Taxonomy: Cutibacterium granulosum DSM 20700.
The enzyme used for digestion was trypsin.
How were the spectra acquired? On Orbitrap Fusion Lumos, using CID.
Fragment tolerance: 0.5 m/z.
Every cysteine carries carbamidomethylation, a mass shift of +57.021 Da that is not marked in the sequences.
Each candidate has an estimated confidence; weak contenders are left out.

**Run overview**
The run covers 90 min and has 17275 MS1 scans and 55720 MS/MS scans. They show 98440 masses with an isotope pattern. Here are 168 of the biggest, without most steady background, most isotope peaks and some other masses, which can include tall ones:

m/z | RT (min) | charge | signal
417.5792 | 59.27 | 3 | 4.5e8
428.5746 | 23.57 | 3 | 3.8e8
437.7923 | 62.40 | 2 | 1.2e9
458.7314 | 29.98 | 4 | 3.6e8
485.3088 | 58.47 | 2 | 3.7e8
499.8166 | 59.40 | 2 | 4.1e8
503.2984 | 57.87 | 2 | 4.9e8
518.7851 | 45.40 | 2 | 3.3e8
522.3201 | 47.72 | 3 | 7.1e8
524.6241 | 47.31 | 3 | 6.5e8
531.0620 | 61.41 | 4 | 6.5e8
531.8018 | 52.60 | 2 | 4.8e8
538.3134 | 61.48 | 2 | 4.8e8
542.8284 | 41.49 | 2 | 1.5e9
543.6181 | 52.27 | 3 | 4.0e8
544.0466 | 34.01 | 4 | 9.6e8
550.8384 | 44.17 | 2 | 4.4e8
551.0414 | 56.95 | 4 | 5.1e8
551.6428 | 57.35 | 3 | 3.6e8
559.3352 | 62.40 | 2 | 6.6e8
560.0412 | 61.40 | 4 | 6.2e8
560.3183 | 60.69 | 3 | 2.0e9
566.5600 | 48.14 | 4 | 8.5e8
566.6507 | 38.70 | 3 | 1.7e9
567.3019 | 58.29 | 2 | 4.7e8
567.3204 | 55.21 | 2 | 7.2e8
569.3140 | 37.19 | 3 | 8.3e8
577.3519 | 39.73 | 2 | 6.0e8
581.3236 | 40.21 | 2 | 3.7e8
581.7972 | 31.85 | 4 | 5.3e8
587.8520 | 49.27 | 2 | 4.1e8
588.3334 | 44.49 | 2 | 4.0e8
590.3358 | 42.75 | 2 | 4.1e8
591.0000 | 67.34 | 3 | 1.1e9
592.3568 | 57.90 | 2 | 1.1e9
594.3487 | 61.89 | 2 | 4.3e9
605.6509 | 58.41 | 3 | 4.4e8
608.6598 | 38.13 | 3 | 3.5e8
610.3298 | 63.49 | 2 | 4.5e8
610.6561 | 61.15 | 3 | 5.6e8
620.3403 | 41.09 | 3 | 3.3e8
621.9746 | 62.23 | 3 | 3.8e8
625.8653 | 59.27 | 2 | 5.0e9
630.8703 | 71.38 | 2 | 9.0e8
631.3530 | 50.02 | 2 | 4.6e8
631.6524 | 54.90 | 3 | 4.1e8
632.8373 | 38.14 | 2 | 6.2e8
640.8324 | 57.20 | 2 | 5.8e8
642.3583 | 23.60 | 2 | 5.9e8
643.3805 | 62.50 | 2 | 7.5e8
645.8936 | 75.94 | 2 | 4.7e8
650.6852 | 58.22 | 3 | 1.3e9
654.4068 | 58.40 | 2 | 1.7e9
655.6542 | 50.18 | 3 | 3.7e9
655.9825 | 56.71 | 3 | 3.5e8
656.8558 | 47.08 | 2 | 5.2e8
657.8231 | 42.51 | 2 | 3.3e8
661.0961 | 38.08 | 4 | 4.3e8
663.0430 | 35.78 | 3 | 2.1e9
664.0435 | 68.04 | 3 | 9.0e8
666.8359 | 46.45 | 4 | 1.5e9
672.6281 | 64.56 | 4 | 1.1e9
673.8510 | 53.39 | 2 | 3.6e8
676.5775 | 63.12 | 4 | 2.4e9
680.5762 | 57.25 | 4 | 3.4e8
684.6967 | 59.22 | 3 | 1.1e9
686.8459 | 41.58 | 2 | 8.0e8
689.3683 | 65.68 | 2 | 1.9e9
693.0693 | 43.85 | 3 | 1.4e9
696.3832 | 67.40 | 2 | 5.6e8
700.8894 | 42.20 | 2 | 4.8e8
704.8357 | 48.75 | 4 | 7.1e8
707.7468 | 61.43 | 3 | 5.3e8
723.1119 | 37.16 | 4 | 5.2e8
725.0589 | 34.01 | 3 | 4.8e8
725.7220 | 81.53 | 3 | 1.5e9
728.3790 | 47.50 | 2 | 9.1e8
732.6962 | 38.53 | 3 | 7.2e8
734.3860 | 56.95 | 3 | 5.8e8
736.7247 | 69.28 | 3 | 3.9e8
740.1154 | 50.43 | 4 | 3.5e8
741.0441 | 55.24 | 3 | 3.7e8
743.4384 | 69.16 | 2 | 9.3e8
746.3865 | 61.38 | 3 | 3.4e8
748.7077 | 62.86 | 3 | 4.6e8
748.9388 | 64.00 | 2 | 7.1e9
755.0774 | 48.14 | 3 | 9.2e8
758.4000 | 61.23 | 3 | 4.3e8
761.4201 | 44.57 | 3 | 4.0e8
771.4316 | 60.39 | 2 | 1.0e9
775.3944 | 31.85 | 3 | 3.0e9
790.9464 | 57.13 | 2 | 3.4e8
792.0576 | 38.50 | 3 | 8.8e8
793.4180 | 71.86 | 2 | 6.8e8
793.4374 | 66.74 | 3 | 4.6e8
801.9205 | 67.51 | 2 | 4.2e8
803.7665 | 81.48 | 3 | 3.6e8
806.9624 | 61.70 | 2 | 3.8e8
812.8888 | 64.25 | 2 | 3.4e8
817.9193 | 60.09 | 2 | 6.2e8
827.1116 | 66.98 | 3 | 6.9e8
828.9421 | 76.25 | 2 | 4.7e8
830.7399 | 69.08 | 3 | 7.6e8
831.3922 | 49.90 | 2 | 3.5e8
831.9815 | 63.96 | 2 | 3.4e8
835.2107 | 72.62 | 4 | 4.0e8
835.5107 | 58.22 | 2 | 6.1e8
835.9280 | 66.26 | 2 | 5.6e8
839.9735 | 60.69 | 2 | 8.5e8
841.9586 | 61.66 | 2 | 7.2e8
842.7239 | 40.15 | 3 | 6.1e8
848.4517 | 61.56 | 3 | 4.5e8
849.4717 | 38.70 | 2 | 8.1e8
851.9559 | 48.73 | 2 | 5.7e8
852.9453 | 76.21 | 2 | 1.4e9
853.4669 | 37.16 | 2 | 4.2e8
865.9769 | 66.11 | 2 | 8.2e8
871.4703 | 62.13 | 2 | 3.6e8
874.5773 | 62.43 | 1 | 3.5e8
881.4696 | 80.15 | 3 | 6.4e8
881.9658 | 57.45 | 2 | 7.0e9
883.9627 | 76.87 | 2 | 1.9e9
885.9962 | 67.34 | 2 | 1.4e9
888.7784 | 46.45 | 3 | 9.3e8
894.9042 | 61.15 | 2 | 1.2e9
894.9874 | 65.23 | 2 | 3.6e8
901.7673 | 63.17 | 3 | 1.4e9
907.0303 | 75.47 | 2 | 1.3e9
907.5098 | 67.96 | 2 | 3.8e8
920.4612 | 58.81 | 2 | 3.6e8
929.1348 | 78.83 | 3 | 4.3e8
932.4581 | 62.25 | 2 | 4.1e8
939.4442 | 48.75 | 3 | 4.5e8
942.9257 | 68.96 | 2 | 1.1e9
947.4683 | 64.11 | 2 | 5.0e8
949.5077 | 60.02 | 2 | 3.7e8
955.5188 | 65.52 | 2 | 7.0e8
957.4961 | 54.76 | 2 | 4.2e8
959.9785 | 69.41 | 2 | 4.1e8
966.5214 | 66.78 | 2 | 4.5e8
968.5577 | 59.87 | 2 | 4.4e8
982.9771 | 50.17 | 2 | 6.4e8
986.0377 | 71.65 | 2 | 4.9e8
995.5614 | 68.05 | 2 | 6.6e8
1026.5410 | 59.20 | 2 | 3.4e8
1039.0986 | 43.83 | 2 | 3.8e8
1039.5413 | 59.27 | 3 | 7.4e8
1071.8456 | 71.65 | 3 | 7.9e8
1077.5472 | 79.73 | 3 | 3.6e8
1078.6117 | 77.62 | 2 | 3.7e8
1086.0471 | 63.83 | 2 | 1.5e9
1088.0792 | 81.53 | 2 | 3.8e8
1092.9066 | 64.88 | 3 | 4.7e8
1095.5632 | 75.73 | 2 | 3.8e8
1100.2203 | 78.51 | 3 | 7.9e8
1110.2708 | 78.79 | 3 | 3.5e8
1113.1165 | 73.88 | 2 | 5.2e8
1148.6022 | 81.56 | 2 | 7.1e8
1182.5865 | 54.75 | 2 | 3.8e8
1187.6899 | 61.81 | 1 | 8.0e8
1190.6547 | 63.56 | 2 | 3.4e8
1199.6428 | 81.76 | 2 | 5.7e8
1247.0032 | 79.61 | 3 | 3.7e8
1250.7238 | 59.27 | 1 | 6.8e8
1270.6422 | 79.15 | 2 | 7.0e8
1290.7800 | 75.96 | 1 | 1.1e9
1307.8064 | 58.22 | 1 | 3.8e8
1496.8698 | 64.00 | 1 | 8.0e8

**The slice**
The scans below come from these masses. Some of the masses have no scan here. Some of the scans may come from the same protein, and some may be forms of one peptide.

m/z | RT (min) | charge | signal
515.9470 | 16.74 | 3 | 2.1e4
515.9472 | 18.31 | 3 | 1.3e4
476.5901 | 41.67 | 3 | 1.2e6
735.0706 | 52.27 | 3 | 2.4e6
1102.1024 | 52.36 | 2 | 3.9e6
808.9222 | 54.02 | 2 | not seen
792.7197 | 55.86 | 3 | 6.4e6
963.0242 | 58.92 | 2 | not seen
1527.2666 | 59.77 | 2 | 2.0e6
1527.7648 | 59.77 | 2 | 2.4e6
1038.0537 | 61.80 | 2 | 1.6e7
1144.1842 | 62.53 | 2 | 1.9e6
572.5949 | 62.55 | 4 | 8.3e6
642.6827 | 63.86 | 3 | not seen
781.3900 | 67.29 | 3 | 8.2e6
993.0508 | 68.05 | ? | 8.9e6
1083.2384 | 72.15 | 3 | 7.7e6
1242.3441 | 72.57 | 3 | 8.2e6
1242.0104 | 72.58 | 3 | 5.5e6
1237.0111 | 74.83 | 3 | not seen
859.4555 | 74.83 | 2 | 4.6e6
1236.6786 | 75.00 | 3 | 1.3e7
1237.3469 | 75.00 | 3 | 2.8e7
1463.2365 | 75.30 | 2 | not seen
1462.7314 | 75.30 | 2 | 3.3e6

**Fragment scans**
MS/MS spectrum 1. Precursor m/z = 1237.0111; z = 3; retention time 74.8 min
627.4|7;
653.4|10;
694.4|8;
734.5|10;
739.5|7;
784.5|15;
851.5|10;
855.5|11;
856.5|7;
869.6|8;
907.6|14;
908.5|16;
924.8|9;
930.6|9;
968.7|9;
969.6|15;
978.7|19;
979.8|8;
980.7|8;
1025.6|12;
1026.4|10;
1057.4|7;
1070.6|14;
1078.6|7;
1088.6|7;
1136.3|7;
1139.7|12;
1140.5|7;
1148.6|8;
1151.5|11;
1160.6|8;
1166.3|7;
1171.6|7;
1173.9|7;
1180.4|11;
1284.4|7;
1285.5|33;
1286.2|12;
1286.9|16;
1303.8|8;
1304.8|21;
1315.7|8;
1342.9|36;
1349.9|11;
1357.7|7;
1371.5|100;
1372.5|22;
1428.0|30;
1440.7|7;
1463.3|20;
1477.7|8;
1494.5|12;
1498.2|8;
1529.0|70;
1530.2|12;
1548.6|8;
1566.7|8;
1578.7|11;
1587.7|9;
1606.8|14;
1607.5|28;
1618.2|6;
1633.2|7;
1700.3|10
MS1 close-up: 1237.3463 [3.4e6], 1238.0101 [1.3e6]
Peak assignments: 694.4 y13++ | 1151.5 y23++ | 1180.4 y24++ +G | 1285.5 y26++ +PL | 1342.9 y27++ +N(+0.98) | 1371.5 y28++ +G | 1428.0 y29++ +I | 1463.3 y30++ +A | 1529.0 y31++ +M | 1578.7 y32++ +V | 1606.8 y33++ +G | 1166.3 y36+++ +VGQ | 653.4 b7 | 784.5 b8 +M | 855.5 b9 +A | 968.7 b10 +I | 1025.6 b11 +G | 856.5 b9 13C | 1026.4 b11 13C
Best candidate: LVVGQGVMAIGN(+0.98)PLGLSGSVTTGVISALNRPVTTSGER
Certainty: favoured
Other possibilities: LVVGQGVMAIGNPLGLSGSVTTGVISALN(+0.98)RPVTTSGER - outside chance
Protein: Peptidase S1 and S6 chymotrypsin/Hap (H641_03038, U1FE16), if the peptide is right

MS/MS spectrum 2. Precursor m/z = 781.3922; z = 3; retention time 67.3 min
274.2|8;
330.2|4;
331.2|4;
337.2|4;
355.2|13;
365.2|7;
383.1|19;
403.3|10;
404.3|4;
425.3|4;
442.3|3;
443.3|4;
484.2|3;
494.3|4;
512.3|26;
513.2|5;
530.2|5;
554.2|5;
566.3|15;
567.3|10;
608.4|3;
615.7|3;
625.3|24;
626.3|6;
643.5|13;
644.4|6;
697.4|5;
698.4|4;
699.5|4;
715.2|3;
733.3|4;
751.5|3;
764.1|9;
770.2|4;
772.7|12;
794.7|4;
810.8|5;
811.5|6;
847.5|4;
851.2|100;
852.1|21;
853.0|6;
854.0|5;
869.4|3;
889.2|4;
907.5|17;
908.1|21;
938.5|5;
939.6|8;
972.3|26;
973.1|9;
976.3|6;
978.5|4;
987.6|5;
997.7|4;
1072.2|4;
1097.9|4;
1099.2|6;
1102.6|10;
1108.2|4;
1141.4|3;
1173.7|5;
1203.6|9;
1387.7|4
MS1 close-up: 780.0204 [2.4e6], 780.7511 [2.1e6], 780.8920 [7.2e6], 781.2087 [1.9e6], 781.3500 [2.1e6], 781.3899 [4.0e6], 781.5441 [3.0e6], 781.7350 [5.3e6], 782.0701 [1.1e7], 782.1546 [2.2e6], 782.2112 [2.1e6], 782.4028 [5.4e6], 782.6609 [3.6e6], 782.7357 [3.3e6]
Peak assignments: no ion series assigned
Best candidate: unknown

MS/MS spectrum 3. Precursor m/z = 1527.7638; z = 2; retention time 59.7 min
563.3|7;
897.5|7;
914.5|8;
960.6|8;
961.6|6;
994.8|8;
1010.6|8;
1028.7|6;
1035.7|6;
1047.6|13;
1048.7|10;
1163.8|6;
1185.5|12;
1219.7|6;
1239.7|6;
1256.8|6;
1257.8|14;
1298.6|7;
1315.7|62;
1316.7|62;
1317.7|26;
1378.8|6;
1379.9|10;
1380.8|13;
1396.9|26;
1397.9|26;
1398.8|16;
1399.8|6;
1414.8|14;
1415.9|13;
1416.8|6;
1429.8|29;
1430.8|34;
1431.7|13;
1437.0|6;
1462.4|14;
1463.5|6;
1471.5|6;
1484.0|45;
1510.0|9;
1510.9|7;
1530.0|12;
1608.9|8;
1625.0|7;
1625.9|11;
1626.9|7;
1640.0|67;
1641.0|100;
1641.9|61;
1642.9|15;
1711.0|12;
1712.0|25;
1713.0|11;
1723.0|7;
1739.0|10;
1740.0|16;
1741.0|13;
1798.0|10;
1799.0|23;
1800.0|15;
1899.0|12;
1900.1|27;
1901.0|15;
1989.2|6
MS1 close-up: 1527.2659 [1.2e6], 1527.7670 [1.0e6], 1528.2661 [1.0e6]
Peak assignments: 563.3 y5 | 960.6 y10 | 1047.6 y11 +S | 1315.7 y14 +PGN | 1429.8 y15 +N | 1640.0 y17 +PI | 1711.0 y18 +A | 1798.0 y19 +S | 1899.0 y20 +T | 914.5 b9 | 1256.8 b12 +IQT | 1414.8 b14 +SA | 1625.0 b16 +PI | 1739.0 b17 +N | 1298.6 y14-NH3 | 897.5 b9-NH3 | 1010.6 b10-NH3 | 1239.7 b12-NH3 | 1396.9 b14-H2O | 1397.9 b14-NH3 | 1989.2 b20-H2O | 961.6 y10 13C | 1048.7 y11 13C | 1316.7 y14 13C | 1398.8 b14-NH3 13C | 1415.9 b14 13C
Best candidate: NTDVVVTNAIQTSAPINPGNSGGALVDSEGR via the M+1 peak
Certainty: uncertain
Other possibilities: NTDVVVTNAIQTSAPIN(+0.98)PGNSGGALVDSEGR - outside chance; NTDVVVTNAIQTSAPINPGN(+0.98)SGGALVDSEGR - outside chance; NTDVVVTN(+0.98)AIQTSAPINPGNSGGALVDSEGR - outside chance
Protein: Peptidase S1 and S6 chymotrypsin/Hap (H641_03038, U1FE16), if the peptide is right

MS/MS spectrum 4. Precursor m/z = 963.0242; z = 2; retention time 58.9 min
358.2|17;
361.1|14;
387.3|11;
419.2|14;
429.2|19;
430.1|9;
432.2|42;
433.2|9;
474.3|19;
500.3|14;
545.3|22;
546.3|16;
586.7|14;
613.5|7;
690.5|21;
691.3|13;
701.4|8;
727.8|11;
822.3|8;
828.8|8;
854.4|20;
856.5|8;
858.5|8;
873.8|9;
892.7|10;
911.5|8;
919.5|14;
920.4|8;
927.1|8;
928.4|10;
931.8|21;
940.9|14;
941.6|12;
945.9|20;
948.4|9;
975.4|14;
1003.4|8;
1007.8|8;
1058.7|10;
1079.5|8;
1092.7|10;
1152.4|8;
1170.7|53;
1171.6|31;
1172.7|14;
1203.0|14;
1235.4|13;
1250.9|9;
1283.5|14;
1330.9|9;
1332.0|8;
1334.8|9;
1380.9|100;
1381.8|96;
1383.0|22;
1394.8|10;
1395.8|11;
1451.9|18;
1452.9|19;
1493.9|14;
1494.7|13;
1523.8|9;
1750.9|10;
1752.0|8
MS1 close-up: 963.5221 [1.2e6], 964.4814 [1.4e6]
Peak assignments: 690.5 y7 | 1170.7 y11 | 1380.9 y13 +PI | 1451.9 y14 +A | 474.3 b5 | 545.3 b6 +A | 1334.8 b13 | 1750.9 b18 | 358.2 y3-H2O | 1171.6 y11 13C | 1381.8 y13 13C | 1452.9 y14 13C | 1752.0 b18 13C
Best candidate: FALAAAPIPVHFVTGGNSR
Certainty: probable
Other possibilities: none
Protein: 2-C-methyl-D-erythritol 4-phosphate cytidylyltransferase (ispD, U1GJE8)

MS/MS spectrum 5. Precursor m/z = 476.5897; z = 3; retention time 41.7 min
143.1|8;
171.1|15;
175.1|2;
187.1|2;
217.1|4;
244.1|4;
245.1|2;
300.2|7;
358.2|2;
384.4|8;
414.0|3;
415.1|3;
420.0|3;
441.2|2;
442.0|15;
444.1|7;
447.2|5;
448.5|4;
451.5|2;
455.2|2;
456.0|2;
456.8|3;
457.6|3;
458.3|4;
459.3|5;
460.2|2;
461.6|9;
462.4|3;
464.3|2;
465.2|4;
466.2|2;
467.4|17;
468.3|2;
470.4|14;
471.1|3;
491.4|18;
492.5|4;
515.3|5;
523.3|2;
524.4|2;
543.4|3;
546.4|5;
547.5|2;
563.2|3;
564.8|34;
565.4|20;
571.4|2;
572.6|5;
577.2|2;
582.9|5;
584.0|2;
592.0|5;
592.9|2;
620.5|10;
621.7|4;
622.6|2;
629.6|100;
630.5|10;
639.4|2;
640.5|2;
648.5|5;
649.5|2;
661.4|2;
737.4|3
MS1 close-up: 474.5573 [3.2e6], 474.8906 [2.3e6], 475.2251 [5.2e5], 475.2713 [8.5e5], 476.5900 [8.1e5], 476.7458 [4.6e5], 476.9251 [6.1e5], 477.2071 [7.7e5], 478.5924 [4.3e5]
Peak assignments: 543.4 y5 | 384.4 y7++ +SH | 442.0 y8++ +D | 491.4 y9++ +V | 564.8 y10++ +F | 629.6 y11++ +E | 171.1 b2 +GL | 300.2 b3 +E | 447.2 b4 +F | 546.4 b5 +V | 661.4 b6 +D | 620.5 y11-H2O++ | 143.1 a2 | 547.5 b5 13C
Best candidate: GLEFVDSHPVLSK
Certainty: secure
Other possibilities: none
Protein: 2-C-methyl-D-erythritol 4-phosphate cytidylyltransferase (ispD, U1GJE8)

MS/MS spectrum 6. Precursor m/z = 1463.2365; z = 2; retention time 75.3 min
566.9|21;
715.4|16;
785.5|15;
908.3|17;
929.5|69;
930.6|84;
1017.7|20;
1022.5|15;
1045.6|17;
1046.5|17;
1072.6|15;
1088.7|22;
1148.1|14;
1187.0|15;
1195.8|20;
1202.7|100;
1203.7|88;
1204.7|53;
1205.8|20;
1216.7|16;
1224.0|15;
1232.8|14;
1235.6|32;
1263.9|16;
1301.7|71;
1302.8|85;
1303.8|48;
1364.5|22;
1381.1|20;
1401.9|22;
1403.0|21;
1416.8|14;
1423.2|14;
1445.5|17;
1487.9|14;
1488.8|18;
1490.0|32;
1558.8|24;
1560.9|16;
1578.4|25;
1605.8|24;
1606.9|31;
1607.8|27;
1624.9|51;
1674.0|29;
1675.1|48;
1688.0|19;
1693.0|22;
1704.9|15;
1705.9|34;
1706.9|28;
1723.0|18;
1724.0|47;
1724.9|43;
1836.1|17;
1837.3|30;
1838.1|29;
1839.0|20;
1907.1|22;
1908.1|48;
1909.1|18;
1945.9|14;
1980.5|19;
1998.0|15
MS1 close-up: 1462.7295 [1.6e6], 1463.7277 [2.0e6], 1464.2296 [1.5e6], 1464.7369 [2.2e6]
Peak assignments: 929.5 y9 | 1202.7 y12 +GTD | 1301.7 y13 +V | 1487.9 y15 +SV | 1558.8 y16 +A | 1674.0 y17 +D | 1908.1 y19 +AY | 1088.7 b12 | 1723.0 b18 | 715.4 b8-H2O | 1605.8 b17-H2O | 1704.9 b18-H2O | 1203.7 y12 13C | 1909.1 y19 13C
Best candidate: SGSISVAMGNLAYDASVVGTDPSSDLAVLK via the M+1 peak
Certainty: probable
Other possibilities: none
Protein: Peptidase S1 and S6 chymotrypsin/Hap (H641_03038, U1FE16)

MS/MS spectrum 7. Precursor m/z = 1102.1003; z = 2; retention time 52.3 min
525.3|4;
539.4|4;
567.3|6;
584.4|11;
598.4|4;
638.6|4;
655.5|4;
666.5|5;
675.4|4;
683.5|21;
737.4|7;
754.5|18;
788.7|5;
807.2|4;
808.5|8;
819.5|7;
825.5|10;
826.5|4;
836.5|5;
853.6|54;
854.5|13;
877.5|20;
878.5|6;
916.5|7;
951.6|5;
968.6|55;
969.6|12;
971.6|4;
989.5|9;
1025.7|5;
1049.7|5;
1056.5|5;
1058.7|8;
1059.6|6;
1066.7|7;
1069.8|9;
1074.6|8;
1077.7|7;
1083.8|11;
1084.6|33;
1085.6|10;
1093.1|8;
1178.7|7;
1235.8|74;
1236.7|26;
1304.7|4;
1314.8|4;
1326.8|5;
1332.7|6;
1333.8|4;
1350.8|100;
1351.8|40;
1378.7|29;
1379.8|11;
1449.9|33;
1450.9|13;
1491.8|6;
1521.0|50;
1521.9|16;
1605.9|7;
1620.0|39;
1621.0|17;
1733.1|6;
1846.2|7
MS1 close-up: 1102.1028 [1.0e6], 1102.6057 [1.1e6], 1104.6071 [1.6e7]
Peak assignments: 877.5 y9 | 1077.7 y11 +TV | 539.4 y11++ | 1178.7 y12 +T | 1235.8 y13 +G | 1350.8 y14 +N(+0.98) | 1449.9 y15 +V | 1521.0 y16 +A | 1620.0 y17 +V | 1733.1 y18 +I | 1846.2 y19 +L | 584.4 b5 | 683.5 b6 +V | 754.5 b7 +A | 853.6 b8 +V | 968.6 b9 +N(+0.98) | 1025.7 b10 +G | 1326.8 b13 +TTV | 1332.7 y14-H2O | 567.3 b5-NH3 | 666.5 b6-NH3 | 737.4 b7-NH3 | 836.5 b8-NH3 | 951.6 b9-NH3 | 655.5 a6 | 825.5 a8 | 1093.1 precursor-H2O++ | 854.5 b8 13C | 878.5 y9 13C | 969.6 b9 13C | 1236.7 y13 13C | 1351.8 y14 13C | 1450.9 y15 13C | 1521.9 y16 13C | 1621.0 y17 13C
Best candidate: KNDLIVAVN(+0.98)GTTVGSSTSLVAR
Certainty: probable
Other possibilities: none
Protein: Peptidase S1 and S6 chymotrypsin/Hap (H641_03038, U1FE16)

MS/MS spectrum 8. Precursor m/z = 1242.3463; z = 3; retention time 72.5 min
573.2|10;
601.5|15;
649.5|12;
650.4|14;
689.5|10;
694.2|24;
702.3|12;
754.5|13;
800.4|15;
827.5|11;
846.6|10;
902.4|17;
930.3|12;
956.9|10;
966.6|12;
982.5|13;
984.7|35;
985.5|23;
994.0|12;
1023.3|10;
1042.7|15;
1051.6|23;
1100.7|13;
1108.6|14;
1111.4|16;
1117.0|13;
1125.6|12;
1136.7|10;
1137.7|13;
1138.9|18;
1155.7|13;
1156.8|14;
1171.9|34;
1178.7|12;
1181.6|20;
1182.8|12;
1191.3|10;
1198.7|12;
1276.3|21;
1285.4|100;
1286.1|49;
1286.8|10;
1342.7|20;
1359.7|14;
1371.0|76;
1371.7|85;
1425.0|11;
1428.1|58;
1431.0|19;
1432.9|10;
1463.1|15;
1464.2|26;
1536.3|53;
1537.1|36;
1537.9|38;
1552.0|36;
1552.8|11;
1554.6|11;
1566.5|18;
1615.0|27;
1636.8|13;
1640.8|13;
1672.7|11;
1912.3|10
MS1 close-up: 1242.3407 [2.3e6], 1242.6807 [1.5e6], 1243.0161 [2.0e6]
Peak assignments: 650.4 y6 | 846.6 y8 +PV | 930.3 y18++ | 1023.3 y20++ +SV | 1051.6 y21++ +G | 1285.4 y26++ | 1342.7 y27++ +N | 1371.0 y28++ +G | 1463.1 y30++ +AI | 1536.3 y31++ +M(+15.99) | 800.4 b8 | 1155.7 b12 | 1537.9 b32++ | 1042.7 y21-H2O++ | 1276.3 y26-H2O++ | 966.6 b10-H2O | 1137.7 b12-H2O | 1431.0 b30-H2O++
Best candidate: LVVGQGVM(+15.99)AIGNPLGLSGSVTTGVISALNRPVTTSGER via the M+1 peak
Certainty: uncertain
Other possibilities: LVVGQGVM(+15.99)AIGN(+0.98)PLGLSGSVTTGVISALNRPVTTSGER - outside chance; LVVGQGVM(+15.99)AIGNPLGLSGSVTTGVISALN(+0.98)RPVTTSGER - outside chance
Protein: Peptidase S1 and S6 chymotrypsin/Hap (H641_03038, U1FE16)

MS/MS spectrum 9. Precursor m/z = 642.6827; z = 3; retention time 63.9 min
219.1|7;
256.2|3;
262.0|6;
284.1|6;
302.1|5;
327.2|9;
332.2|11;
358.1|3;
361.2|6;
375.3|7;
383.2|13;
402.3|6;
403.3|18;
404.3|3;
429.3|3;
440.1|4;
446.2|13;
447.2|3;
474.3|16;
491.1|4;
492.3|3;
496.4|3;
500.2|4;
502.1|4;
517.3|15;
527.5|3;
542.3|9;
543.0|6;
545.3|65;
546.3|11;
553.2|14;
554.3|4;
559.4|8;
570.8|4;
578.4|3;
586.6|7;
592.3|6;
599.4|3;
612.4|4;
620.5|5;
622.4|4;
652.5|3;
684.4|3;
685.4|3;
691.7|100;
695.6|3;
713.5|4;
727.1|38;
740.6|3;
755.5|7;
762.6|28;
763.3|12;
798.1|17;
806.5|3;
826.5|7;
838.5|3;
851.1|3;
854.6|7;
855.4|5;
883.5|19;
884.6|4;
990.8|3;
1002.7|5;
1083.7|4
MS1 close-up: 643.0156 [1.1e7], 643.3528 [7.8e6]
Peak assignments: 592.3 y6 | 838.5 y8 +FV | 691.7 y13++ | 727.1 y14++ +A | 762.6 y15++ +A | 798.1 y16++ +A | 854.6 y17++ +L | 219.1 b2 +FA | 332.2 b3 +L | 403.3 b4 +A | 474.3 b5 +A | 545.3 b6 +A | 755.5 b8 +PI | 375.3 a4 | 446.2 a5 | 517.3 a6 | 404.3 b4 13C | 546.3 b6 13C
Best candidate: FALAAAPIPVHFVTGGN(+0.98)SR
Certainty: probable
Other possibilities: none
Protein: 2-C-methyl-D-erythritol 4-phosphate cytidylyltransferase (ispD, U1GJE8)

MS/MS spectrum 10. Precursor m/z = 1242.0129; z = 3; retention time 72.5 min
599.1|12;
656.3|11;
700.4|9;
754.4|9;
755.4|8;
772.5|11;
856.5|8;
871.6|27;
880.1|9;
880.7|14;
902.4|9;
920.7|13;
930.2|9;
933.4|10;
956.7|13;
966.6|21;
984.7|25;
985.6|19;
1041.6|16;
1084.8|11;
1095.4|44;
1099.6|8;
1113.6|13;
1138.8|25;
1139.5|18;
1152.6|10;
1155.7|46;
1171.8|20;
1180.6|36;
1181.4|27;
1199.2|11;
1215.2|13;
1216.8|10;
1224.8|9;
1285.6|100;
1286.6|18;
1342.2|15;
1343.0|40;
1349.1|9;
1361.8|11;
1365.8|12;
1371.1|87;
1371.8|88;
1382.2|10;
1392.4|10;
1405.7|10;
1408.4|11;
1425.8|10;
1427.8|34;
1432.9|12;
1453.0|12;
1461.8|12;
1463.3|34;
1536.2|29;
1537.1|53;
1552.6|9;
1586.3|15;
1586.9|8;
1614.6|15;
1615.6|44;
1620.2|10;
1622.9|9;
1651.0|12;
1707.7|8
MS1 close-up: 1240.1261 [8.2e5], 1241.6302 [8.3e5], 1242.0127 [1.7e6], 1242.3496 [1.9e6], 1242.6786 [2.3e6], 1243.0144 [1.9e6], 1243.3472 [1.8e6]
Peak assignments: 930.2 y18++ | 1095.4 y22++ | 1180.6 y24++ +GL | 1285.6 y26++ +PL | 1342.2 y27++ +N | 1371.1 y28++ +G | 1536.2 y31++ +M(+15.99)AI | 1586.3 y32++ +V | 1614.6 y33++ +G | 871.6 b9 | 1041.6 b11 +IG | 1155.7 b12 +N | 1365.8 b14 +PL | 1622.9 b17 +GLS | 966.6 b10-H2O | 772.5 a8 | 984.7 b10 or y9-H2O | 1361.8 b29++ or y28-H2O++
Best candidate: LVVGQGVM(+15.99)AIGNPLGLSGSVTTGVISALNRPVTTSGER
Certainty: probable
Other possibilities: none
Protein: Peptidase S1 and S6 chymotrypsin/Hap (H641_03038, U1FE16)

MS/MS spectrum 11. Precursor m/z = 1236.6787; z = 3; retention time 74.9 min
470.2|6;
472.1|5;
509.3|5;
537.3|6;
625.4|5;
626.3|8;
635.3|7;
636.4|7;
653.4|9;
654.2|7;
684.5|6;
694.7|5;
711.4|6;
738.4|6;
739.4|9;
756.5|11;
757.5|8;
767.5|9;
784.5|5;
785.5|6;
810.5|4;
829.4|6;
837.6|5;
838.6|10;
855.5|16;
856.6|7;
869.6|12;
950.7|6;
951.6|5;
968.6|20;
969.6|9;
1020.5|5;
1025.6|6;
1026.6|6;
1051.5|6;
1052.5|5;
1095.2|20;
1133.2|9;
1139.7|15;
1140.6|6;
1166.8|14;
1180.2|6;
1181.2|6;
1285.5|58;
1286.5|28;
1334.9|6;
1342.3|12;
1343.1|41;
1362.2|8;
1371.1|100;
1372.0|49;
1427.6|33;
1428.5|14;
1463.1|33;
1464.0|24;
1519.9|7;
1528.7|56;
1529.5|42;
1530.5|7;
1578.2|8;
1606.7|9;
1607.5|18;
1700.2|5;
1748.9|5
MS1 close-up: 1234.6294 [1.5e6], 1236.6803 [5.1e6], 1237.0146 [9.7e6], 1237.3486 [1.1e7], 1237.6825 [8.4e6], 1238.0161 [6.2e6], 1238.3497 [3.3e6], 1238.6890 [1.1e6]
Relative to scan 10, the neutral mass is about 16.00 Da lighter. Shared peaks include that scan's y22++, y24++, y26++, y27++ and y28++. Moved by the same mass, divided by the ion's charge: scan 10's b9 to 855.5, b11 to 1025.6, b12 to 1139.7, y31++ to 1528.7, y32++ to 1578.2.
Peak assignments: 1051.5 y21++ | 1095.2 y22++ +S | 1180.2 y24++ +GL | 1285.5 y26++ +PL | 1342.3 y27++ +N | 1371.1 y28++ +G | 1427.6 y29++ +I | 1463.1 y30++ +A | 1528.7 y31++ +M | 1578.2 y32++ +V | 1133.2 y35+++ +GQG | 653.4 b7 | 784.5 b8 +M | 855.5 b9 +A | 968.6 b10 +I | 1025.6 b11 +G | 1139.7 b12 +N | 1519.9 b16 | 1026.6 b22++ | 537.3 b6-NH3 | 635.3 b7-H2O | 767.5 b8-NH3 | 837.6 b9-H2O | 838.6 b9-NH3 | 950.7 b10-H2O | 625.4 a7 | 756.5 a8 | 1606.7 y33++ or b17 | 856.6 b9 13C | 969.6 b10 13C | 1140.6 b12 13C
Best candidate: LVVGQGVMAIGNPLGLSGSVTTGVISALNRPVTTSGER
Certainty: probable
Other possibilities: none
Protein: Peptidase S1 and S6 chymotrypsin/Hap (H641_03038, U1FE16)

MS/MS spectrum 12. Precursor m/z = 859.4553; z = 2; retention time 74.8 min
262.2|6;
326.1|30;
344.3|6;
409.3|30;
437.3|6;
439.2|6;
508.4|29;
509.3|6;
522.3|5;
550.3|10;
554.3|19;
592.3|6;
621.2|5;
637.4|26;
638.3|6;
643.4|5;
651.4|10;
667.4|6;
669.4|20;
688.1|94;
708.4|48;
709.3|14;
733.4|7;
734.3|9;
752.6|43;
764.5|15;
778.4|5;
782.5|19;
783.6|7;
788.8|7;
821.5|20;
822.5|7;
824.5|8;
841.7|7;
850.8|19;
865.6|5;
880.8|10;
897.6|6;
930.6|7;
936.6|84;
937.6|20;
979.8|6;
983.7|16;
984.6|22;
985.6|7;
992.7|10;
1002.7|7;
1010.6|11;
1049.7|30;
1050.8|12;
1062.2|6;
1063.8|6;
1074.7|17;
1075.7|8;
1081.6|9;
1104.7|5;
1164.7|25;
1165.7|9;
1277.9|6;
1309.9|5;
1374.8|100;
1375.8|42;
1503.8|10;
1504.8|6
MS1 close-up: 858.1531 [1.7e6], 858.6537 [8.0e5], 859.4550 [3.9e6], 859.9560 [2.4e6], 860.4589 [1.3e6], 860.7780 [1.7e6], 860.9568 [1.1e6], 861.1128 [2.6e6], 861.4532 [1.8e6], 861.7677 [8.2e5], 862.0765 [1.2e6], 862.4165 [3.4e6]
Peak assignments: 262.2 y2 +SR | 409.3 y3 +F | 508.4 y4 +V | 637.4 y5 +E | 708.4 y6 +A | 821.5 y7 +I | 936.6 y8 +D | 1049.7 y9 +I | 1164.7 y10 +D | 1277.9 y11 +I | 1374.8 y12 +P | 688.1 y12++ | 1503.8 y13 +E | 752.6 y13++ | 344.3 b3 +ITE | 554.3 b5 +PI | 669.4 b6 +D | 782.5 b7 +I | 897.6 b8 +D | 1010.6 b9 +I | 1081.6 b10 +A | 1309.9 b12 +EV | 326.1 b3-H2O | 651.4 b6-H2O | 764.5 b7-H2O | 992.7 b9-H2O | 850.8 precursor-H2O++ | 509.3 y4 13C | 638.3 y5 13C | 709.3 y6 13C | 783.6 b7 13C | 822.5 y7 13C | 937.6 y8 13C | 1050.8 y9 13C | 1165.7 y10 13C | 1375.8 y12 13C | 1504.8 y13 13C
Best candidate: ITEPIDIDIAEVFSR
Certainty: secure
Other possibilities: none
Protein: 2-C-methyl-D-erythritol 4-phosphate cytidylyltransferase (ispD, U1GJE8)

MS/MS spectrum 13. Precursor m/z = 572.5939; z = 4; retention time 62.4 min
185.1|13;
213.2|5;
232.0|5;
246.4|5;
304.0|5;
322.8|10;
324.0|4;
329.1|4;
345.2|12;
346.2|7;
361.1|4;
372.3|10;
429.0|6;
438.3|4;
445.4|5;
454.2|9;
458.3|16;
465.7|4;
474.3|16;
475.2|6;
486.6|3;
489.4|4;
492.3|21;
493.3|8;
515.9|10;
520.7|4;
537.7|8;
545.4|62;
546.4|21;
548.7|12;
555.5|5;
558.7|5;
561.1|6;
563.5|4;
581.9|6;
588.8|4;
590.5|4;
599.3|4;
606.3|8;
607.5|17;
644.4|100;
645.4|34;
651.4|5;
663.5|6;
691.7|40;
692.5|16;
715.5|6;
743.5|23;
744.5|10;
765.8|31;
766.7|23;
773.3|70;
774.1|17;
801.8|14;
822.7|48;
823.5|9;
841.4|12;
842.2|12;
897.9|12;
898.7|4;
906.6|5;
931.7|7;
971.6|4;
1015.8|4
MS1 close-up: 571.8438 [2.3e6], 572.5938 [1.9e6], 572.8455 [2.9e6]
Peak assignments: 474.3 y4 | 545.4 y5 +A | 644.4 y6 +V | 322.8 y6++ | 743.5 y7 +V | 906.6 y8 +Y | 489.4 y9++ +A | 537.7 y10++ +P | 213.2 b2 +VL | 607.5 b11++ | 691.7 b13++ +PA | 773.3 b14++ +Y | 515.9 b14+++ | 822.7 b15++ +V | 445.4 b4-H2O | 185.1 a2 | 372.3 y7++ or b10+++ | 548.7 b15+++ or b10-H2O++ | 475.2 y4 13C | 546.4 y5 13C | 645.4 y6 13C | 744.5 y7 13C
Best candidate: VLIHDAVRPLVPAYVVADVIK
Certainty: secure
Other possibilities: none
Protein: 2-C-methyl-D-erythritol 4-phosphate cytidylyltransferase (ispD, U1GJE8)

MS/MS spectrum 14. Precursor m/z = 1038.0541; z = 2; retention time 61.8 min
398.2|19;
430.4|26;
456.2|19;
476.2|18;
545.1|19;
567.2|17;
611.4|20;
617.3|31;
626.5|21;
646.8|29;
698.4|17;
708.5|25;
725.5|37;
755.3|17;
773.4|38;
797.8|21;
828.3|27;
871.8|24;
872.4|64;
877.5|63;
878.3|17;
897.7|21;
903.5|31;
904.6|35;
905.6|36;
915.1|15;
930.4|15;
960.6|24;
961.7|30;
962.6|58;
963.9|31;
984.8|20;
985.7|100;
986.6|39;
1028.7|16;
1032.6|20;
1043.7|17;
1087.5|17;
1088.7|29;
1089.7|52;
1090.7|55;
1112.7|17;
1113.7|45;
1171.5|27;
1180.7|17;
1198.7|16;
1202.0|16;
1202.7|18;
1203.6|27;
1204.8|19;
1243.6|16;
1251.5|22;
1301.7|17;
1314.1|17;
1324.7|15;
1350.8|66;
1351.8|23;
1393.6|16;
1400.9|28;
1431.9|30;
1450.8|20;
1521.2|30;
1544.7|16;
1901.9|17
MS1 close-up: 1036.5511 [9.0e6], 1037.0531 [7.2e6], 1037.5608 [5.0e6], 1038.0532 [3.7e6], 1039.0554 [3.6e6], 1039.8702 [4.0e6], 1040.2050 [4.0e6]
Against scan 7, the neutral mass is about 128.09 Da lighter. The peaks in common include scan 7's y9 and y14. Moved by the same mass: that scan's b5 to 456.2 (b4 here), b7 to 626.5 (b6 here), b8 to 725.5 (b7 here), b10 to 897.7 (b9 here), b13 to 1198.7 (b12 here).
Peak assignments: 877.5 y9 | 1350.8 y14 | 456.2 b4 | 626.5 b6 +VA | 725.5 b7 +V | 897.7 b9 +N(+0.98)G | 1198.7 b12 +TTV | 708.5 b7-NH3 | 1180.7 b12-H2O | 1324.7 b14-H2O | 878.3 y9 13C | 1351.8 y14 13C
Best candidate: NDLIVAVN(+0.98)GTTVGSSTSLVAR
Certainty: favoured
Other possibilities: none
Protein: Peptidase S1 and S6 chymotrypsin/Hap (H641_03038, U1FE16), if the peptide is right

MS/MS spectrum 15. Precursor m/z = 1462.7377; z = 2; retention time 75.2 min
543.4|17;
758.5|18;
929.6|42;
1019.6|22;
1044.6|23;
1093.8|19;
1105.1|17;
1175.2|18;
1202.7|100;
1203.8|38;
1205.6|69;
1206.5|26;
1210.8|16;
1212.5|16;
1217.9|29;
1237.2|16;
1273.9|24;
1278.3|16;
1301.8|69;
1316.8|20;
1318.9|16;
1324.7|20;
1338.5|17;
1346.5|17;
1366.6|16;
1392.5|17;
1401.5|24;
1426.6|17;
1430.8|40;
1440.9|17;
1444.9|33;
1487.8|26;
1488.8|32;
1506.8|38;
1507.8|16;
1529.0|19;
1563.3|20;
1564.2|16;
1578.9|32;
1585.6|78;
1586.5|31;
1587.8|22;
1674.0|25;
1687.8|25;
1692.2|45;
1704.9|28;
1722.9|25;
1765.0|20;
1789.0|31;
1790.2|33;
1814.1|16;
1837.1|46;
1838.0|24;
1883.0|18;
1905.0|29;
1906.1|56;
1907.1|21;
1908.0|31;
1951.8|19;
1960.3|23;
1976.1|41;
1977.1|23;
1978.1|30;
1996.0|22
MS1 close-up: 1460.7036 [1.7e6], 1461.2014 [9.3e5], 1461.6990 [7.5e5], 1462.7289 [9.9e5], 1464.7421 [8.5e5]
Peak assignments: 543.4 y5 | 929.6 y9 | 1044.6 y10 +D | 1202.7 y12 +GT | 1301.8 y13 +V | 1487.8 y15 +SV | 1674.0 y17 +DA | 1837.1 y18 +Y | 1908.0 y19 +A | 1366.6 b14 | 1722.9 b18 | 1996.0 b21 +GTD | 1506.8 b16-H2O | 1704.9 b18-H2O | 1203.8 y12 13C | 1838.0 y18 13C
Best candidate: SGSISVAMGNLAYDASVVGTDPSSDLAVLK
Certainty: probable
Other possibilities: none
Protein: Peptidase S1 and S6 chymotrypsin/Hap (H641_03038, U1FE16)

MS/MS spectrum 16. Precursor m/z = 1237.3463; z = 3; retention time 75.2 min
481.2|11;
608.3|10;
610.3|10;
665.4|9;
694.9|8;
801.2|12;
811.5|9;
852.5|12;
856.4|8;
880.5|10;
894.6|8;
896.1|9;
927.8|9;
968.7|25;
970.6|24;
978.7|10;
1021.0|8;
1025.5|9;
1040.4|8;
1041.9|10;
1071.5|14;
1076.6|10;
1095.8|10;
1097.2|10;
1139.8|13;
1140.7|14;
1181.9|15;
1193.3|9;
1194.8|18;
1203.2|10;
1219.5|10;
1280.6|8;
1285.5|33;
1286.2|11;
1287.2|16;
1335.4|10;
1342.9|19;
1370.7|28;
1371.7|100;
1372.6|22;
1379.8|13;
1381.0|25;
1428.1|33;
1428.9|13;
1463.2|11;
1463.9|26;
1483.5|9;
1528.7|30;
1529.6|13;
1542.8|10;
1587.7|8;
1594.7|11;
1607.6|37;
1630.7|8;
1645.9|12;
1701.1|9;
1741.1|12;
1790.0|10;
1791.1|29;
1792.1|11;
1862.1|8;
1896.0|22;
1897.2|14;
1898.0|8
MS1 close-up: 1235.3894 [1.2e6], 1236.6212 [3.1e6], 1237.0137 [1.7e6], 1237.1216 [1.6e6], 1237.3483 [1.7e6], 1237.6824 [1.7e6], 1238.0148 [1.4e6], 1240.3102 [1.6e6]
Peak assignments: 801.2 y15++ | 1285.5 y26++ | 1342.9 y27++ +N | 1371.7 y28++ +G | 1428.1 y29++ +I | 1463.2 y30++ +A | 1528.7 y31++ +M | 968.7 b10 | 1025.5 b11 +G | 1139.8 b12 +N | 1370.7 y13-H2O | 1645.9 b18-H2O | 1095.8 y22++ or b24-H2O++
Best candidate: LVVGQGVMAIGNPLGLSGSVTTGVISALN(+0.98)RPVTTSGER via the M+1 peak
Certainty: favoured
Other possibilities: none
Protein: Peptidase S1 and S6 chymotrypsin/Hap (H641_03038, U1FE16), if the peptide is right

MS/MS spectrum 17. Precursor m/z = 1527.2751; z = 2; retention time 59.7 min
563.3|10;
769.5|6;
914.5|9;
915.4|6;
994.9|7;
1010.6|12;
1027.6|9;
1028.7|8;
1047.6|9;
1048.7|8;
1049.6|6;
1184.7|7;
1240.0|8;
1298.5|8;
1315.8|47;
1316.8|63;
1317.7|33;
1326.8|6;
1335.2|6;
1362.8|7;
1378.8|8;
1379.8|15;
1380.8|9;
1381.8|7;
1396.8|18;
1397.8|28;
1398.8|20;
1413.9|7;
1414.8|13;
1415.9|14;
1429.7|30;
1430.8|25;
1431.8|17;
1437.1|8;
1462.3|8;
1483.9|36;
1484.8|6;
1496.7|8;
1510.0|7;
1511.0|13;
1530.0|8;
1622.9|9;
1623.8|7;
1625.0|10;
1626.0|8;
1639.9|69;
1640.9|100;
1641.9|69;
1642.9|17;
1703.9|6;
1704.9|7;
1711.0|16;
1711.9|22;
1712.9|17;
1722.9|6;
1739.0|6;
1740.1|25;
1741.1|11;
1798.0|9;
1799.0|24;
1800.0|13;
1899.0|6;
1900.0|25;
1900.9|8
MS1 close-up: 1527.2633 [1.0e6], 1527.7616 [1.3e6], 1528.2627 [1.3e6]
Peak assignments: 563.3 y5 | 1047.6 y11 | 1315.8 y14 +PGN | 1429.7 y15 +N | 1639.9 y17 +PI | 1711.0 y18 +A | 1798.0 y19 +S | 1899.0 y20 +T | 914.5 b9 | 1027.6 b10 +I | 1414.8 b14 | 1625.0 b16 +PI | 1739.0 b17 +N | 1622.9 y17-NH3 | 1010.6 b10-NH3 | 1326.8 b13-NH3 | 1396.8 b14-H2O | 1397.8 b14-NH3 | 1483.9 a15 | 915.4 b9 13C | 1398.8 b14-NH3 13C | 1415.9 b14 13C | 1430.8 y15 13C | 1623.8 y17-NH3 13C | 1626.0 b16 13C
Best candidate: NTDVVVTNAIQTSAPINPGNSGGALVDSEGR
Certainty: probable
Other possibilities: none
Protein: Peptidase S1 and S6 chymotrypsin/Hap (H641_03038, U1FE16)

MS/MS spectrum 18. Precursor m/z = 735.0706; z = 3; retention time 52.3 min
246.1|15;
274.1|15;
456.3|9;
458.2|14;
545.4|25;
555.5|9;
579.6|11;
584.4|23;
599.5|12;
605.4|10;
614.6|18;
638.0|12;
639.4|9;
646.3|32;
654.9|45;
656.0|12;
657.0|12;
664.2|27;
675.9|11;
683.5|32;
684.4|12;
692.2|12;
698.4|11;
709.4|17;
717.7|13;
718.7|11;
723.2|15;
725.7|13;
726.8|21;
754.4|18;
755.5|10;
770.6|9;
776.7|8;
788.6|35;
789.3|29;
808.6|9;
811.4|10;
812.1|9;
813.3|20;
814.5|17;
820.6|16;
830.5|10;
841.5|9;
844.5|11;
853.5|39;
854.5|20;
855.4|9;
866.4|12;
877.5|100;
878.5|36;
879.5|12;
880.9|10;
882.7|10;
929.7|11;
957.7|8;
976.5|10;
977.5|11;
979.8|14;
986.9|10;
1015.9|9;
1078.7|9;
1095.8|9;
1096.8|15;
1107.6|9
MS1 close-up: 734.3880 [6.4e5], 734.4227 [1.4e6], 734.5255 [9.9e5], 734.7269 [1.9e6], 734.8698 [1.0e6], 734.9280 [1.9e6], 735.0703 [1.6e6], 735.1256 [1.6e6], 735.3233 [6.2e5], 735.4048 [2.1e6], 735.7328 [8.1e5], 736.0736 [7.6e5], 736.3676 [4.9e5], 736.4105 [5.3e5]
The same neutral mass as scan 7, in a different charge state and at about the same time. The peaks in common include that scan's b5, b6, b7, b8 and y9.
Peak assignments: 246.1 y2 +AR | 458.2 y4 +LV | 545.4 y5 +S | 646.3 y6 +T | 820.6 y8 +SS | 877.5 y9 +G | 976.5 y10 +V | 675.9 y14++ | 725.7 y15++ +V | 584.4 b5 | 683.5 b6 +V | 754.4 b7 +A | 853.5 b8 +V | 614.6 b12++ | 664.2 b13++ +V | 979.8 b20++ | 654.9 b13-H2O++ | 684.4 b6 13C | 755.5 b7 13C | 854.5 b8 13C | 878.5 y9 13C
Best candidate: KNDLIVAVN(+0.98)GTTVGSSTSLVAR
Certainty: favoured
Other possibilities: none
Protein: Peptidase S1 and S6 chymotrypsin/Hap (H641_03038, U1FE16), if the peptide is right

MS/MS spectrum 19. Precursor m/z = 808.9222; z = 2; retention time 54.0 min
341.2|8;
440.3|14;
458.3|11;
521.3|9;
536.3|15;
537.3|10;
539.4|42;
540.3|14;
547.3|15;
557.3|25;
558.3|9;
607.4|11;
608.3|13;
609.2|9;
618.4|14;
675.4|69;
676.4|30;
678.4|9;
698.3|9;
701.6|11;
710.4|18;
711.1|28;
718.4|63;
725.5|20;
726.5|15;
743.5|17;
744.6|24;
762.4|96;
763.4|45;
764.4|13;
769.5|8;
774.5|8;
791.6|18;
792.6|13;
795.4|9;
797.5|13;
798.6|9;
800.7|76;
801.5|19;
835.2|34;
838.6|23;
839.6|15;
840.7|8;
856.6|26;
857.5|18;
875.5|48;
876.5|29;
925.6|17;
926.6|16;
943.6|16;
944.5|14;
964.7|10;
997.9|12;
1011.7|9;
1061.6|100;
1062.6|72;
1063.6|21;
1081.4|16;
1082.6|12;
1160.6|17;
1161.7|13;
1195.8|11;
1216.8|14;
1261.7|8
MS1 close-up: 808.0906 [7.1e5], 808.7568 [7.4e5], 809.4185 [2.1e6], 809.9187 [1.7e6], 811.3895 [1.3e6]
Peak assignments: 536.3 y5 | 607.4 y6 +A | 678.4 y7 +A | 341.2 b4 | 440.3 b5 +V | 1195.8 b14 | 800.7 precursor-NH3++
Best candidate: AVVAVAVESLAAGGCSR
Certainty: probable
Other possibilities: none
Protein: 2-C-methyl-D-erythritol 4-phosphate cytidylyltransferase (ispD, U1GJE8)

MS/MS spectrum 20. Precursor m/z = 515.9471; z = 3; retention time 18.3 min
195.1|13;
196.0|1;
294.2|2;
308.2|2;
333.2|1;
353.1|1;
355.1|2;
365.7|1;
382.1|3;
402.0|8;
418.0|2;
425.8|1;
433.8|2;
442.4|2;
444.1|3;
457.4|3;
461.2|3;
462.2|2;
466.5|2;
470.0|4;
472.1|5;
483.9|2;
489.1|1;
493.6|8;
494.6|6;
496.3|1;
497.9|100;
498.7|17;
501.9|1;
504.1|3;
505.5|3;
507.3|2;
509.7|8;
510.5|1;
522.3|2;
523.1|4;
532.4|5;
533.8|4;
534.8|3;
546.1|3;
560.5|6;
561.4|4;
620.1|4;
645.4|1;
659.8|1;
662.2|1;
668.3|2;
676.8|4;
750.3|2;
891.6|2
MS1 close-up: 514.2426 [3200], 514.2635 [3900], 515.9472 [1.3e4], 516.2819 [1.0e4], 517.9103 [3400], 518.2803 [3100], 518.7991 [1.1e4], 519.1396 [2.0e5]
Peak assignments: 461.2 y5 | 560.5 y6 +V | 620.1 y12++ | 195.1 b2 +GH | 308.2 b3 +I | 750.3 b7 | 493.6 b9++ +HV
Best candidate: GHIITNNHVVAGASR
Certainty: secure
Other possibilities: none
Protein: Peptidase S1 and S6 chymotrypsin/Hap (H641_03038, U1FE16)

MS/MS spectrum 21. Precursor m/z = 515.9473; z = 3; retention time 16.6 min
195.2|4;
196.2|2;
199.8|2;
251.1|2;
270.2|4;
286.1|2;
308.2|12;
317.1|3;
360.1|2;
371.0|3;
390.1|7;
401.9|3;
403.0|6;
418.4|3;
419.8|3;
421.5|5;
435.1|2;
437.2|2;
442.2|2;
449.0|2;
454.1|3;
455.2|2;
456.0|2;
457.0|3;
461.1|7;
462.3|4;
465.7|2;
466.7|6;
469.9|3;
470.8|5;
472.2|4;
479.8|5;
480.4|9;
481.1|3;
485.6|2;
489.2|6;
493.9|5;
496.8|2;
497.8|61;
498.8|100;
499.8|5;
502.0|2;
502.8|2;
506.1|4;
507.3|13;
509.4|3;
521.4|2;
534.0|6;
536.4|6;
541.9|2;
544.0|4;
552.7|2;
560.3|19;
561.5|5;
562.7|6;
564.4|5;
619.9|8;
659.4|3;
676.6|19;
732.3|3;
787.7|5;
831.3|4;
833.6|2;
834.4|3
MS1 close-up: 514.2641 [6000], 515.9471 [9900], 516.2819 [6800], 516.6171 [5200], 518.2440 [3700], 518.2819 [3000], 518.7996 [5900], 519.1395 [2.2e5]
The same precursor as scan 20, but 2 min earlier. Recurring here: that scan's b2, b3 and y6.
Peak assignments: 560.3 y6 | 659.4 y7 +V | 676.6 y13++ | 195.2 b2 +GH | 308.2 b3 +I | 561.5 y6 13C
Best candidate: GHIITNNHVVAGASR
Certainty: secure
Other possibilities: none
Protein: Peptidase S1 and S6 chymotrypsin/Hap (H641_03038, U1FE16)

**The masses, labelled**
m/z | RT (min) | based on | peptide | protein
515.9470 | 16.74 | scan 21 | GHIITNNHVVAGASR | Peptidase S1 and S6 chymotrypsin/Hap (U1FE16)
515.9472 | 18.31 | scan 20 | GHIITNNHVVAGASR | Peptidase S1 and S6 chymotrypsin/Hap (U1FE16)
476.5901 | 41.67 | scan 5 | GLEFVDSHPVLSK | ispD
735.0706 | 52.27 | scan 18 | KNDLIVAVN(+0.98)GTTVGSSTSLVAR (uncertain) | Peptidase S1 and S6 chymotrypsin/Hap (U1FE16), if the peptide is right
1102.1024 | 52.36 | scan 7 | KNDLIVAVN(+0.98)GTTVGSSTSLVAR | Peptidase S1 and S6 chymotrypsin/Hap (U1FE16)
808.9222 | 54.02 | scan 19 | AVVAVAVESLAAGGCSR | ispD
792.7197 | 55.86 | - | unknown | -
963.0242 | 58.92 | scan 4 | FALAAAPIPVHFVTGGNSR | ispD
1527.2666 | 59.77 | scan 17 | NTDVVVTNAIQTSAPINPGNSGGALVDSEGR | Peptidase S1 and S6 chymotrypsin/Hap (U1FE16)
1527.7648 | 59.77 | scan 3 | NTDVVVTNAIQTSAPINPGNSGGALVDSEGR via the M+1 peak (only a guess) | Peptidase S1 and S6 chymotrypsin/Hap (U1FE16), if the peptide is right
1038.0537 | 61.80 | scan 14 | NDLIVAVN(+0.98)GTTVGSSTSLVAR (uncertain) | Peptidase S1 and S6 chymotrypsin/Hap (U1FE16), if the peptide is right
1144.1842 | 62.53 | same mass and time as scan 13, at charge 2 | VLIHDAVRPLVPAYVVADVIK | ispD
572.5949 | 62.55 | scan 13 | VLIHDAVRPLVPAYVVADVIK | ispD
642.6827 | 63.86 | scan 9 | FALAAAPIPVHFVTGGN(+0.98)SR | ispD
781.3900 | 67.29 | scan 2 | unknown | -
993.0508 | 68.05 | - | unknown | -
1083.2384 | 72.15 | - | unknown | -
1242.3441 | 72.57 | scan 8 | LVVGQGVM(+15.99)AIGNPLGLSGSVTTGVISALNRPVTTSGER via the M+1 peak (uncertain) | Peptidase S1 and S6 chymotrypsin/Hap (U1FE16)
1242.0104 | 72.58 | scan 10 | LVVGQGVM(+15.99)AIGNPLGLSGSVTTGVISALNRPVTTSGER | Peptidase S1 and S6 chymotrypsin/Hap (U1FE16)
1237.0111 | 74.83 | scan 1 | LVVGQGVMAIGN(+0.98)PLGLSGSVTTGVISALNRPVTTSGER (uncertain) | Peptidase S1 and S6 chymotrypsin/Hap (U1FE16), if the peptide is right
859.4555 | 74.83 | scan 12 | ITEPIDIDIAEVFSR | ispD
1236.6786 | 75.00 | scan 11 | LVVGQGVMAIGNPLGLSGSVTTGVISALNRPVTTSGER | Peptidase S1 and S6 chymotrypsin/Hap (U1FE16)
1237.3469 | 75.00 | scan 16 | LVVGQGVMAIGNPLGLSGSVTTGVISALN(+0.98)RPVTTSGER via the M+1 peak (uncertain) | Peptidase S1 and S6 chymotrypsin/Hap (U1FE16), if the peptide is right
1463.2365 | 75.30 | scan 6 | SGSISVAMGNLAYDASVVGTDPSSDLAVLK via the M+1 peak | Peptidase S1 and S6 chymotrypsin/Hap (U1FE16)
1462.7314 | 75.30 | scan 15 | SGSISVAMGNLAYDASVVGTDPSSDLAVLK | Peptidase S1 and S6 chymotrypsin/Hap (U1FE16)

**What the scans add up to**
- Scans 4, 5, 9, 12, 13 and 19: 5 peptides of 2-C-methyl-D-erythritol 4-phosphate cytidylyltransferase (ispD, U1GJE8). These scans cover residues 33-49, 64-82, 89-101, 105-125 and 214-228 of its 266 residues.
- Scans 6, 7, 8, 10, 11, 15, 17, 20 and 21: 5 peptides of Peptidase S1 and S6 chymotrypsin/Hap (H641_03038, U1FE16). These scans cover residues 60-104, 123-160, 166-196 and 286-307 of its 339 residues. Scans 1, 3, 14, 16 and 18 may belong here too.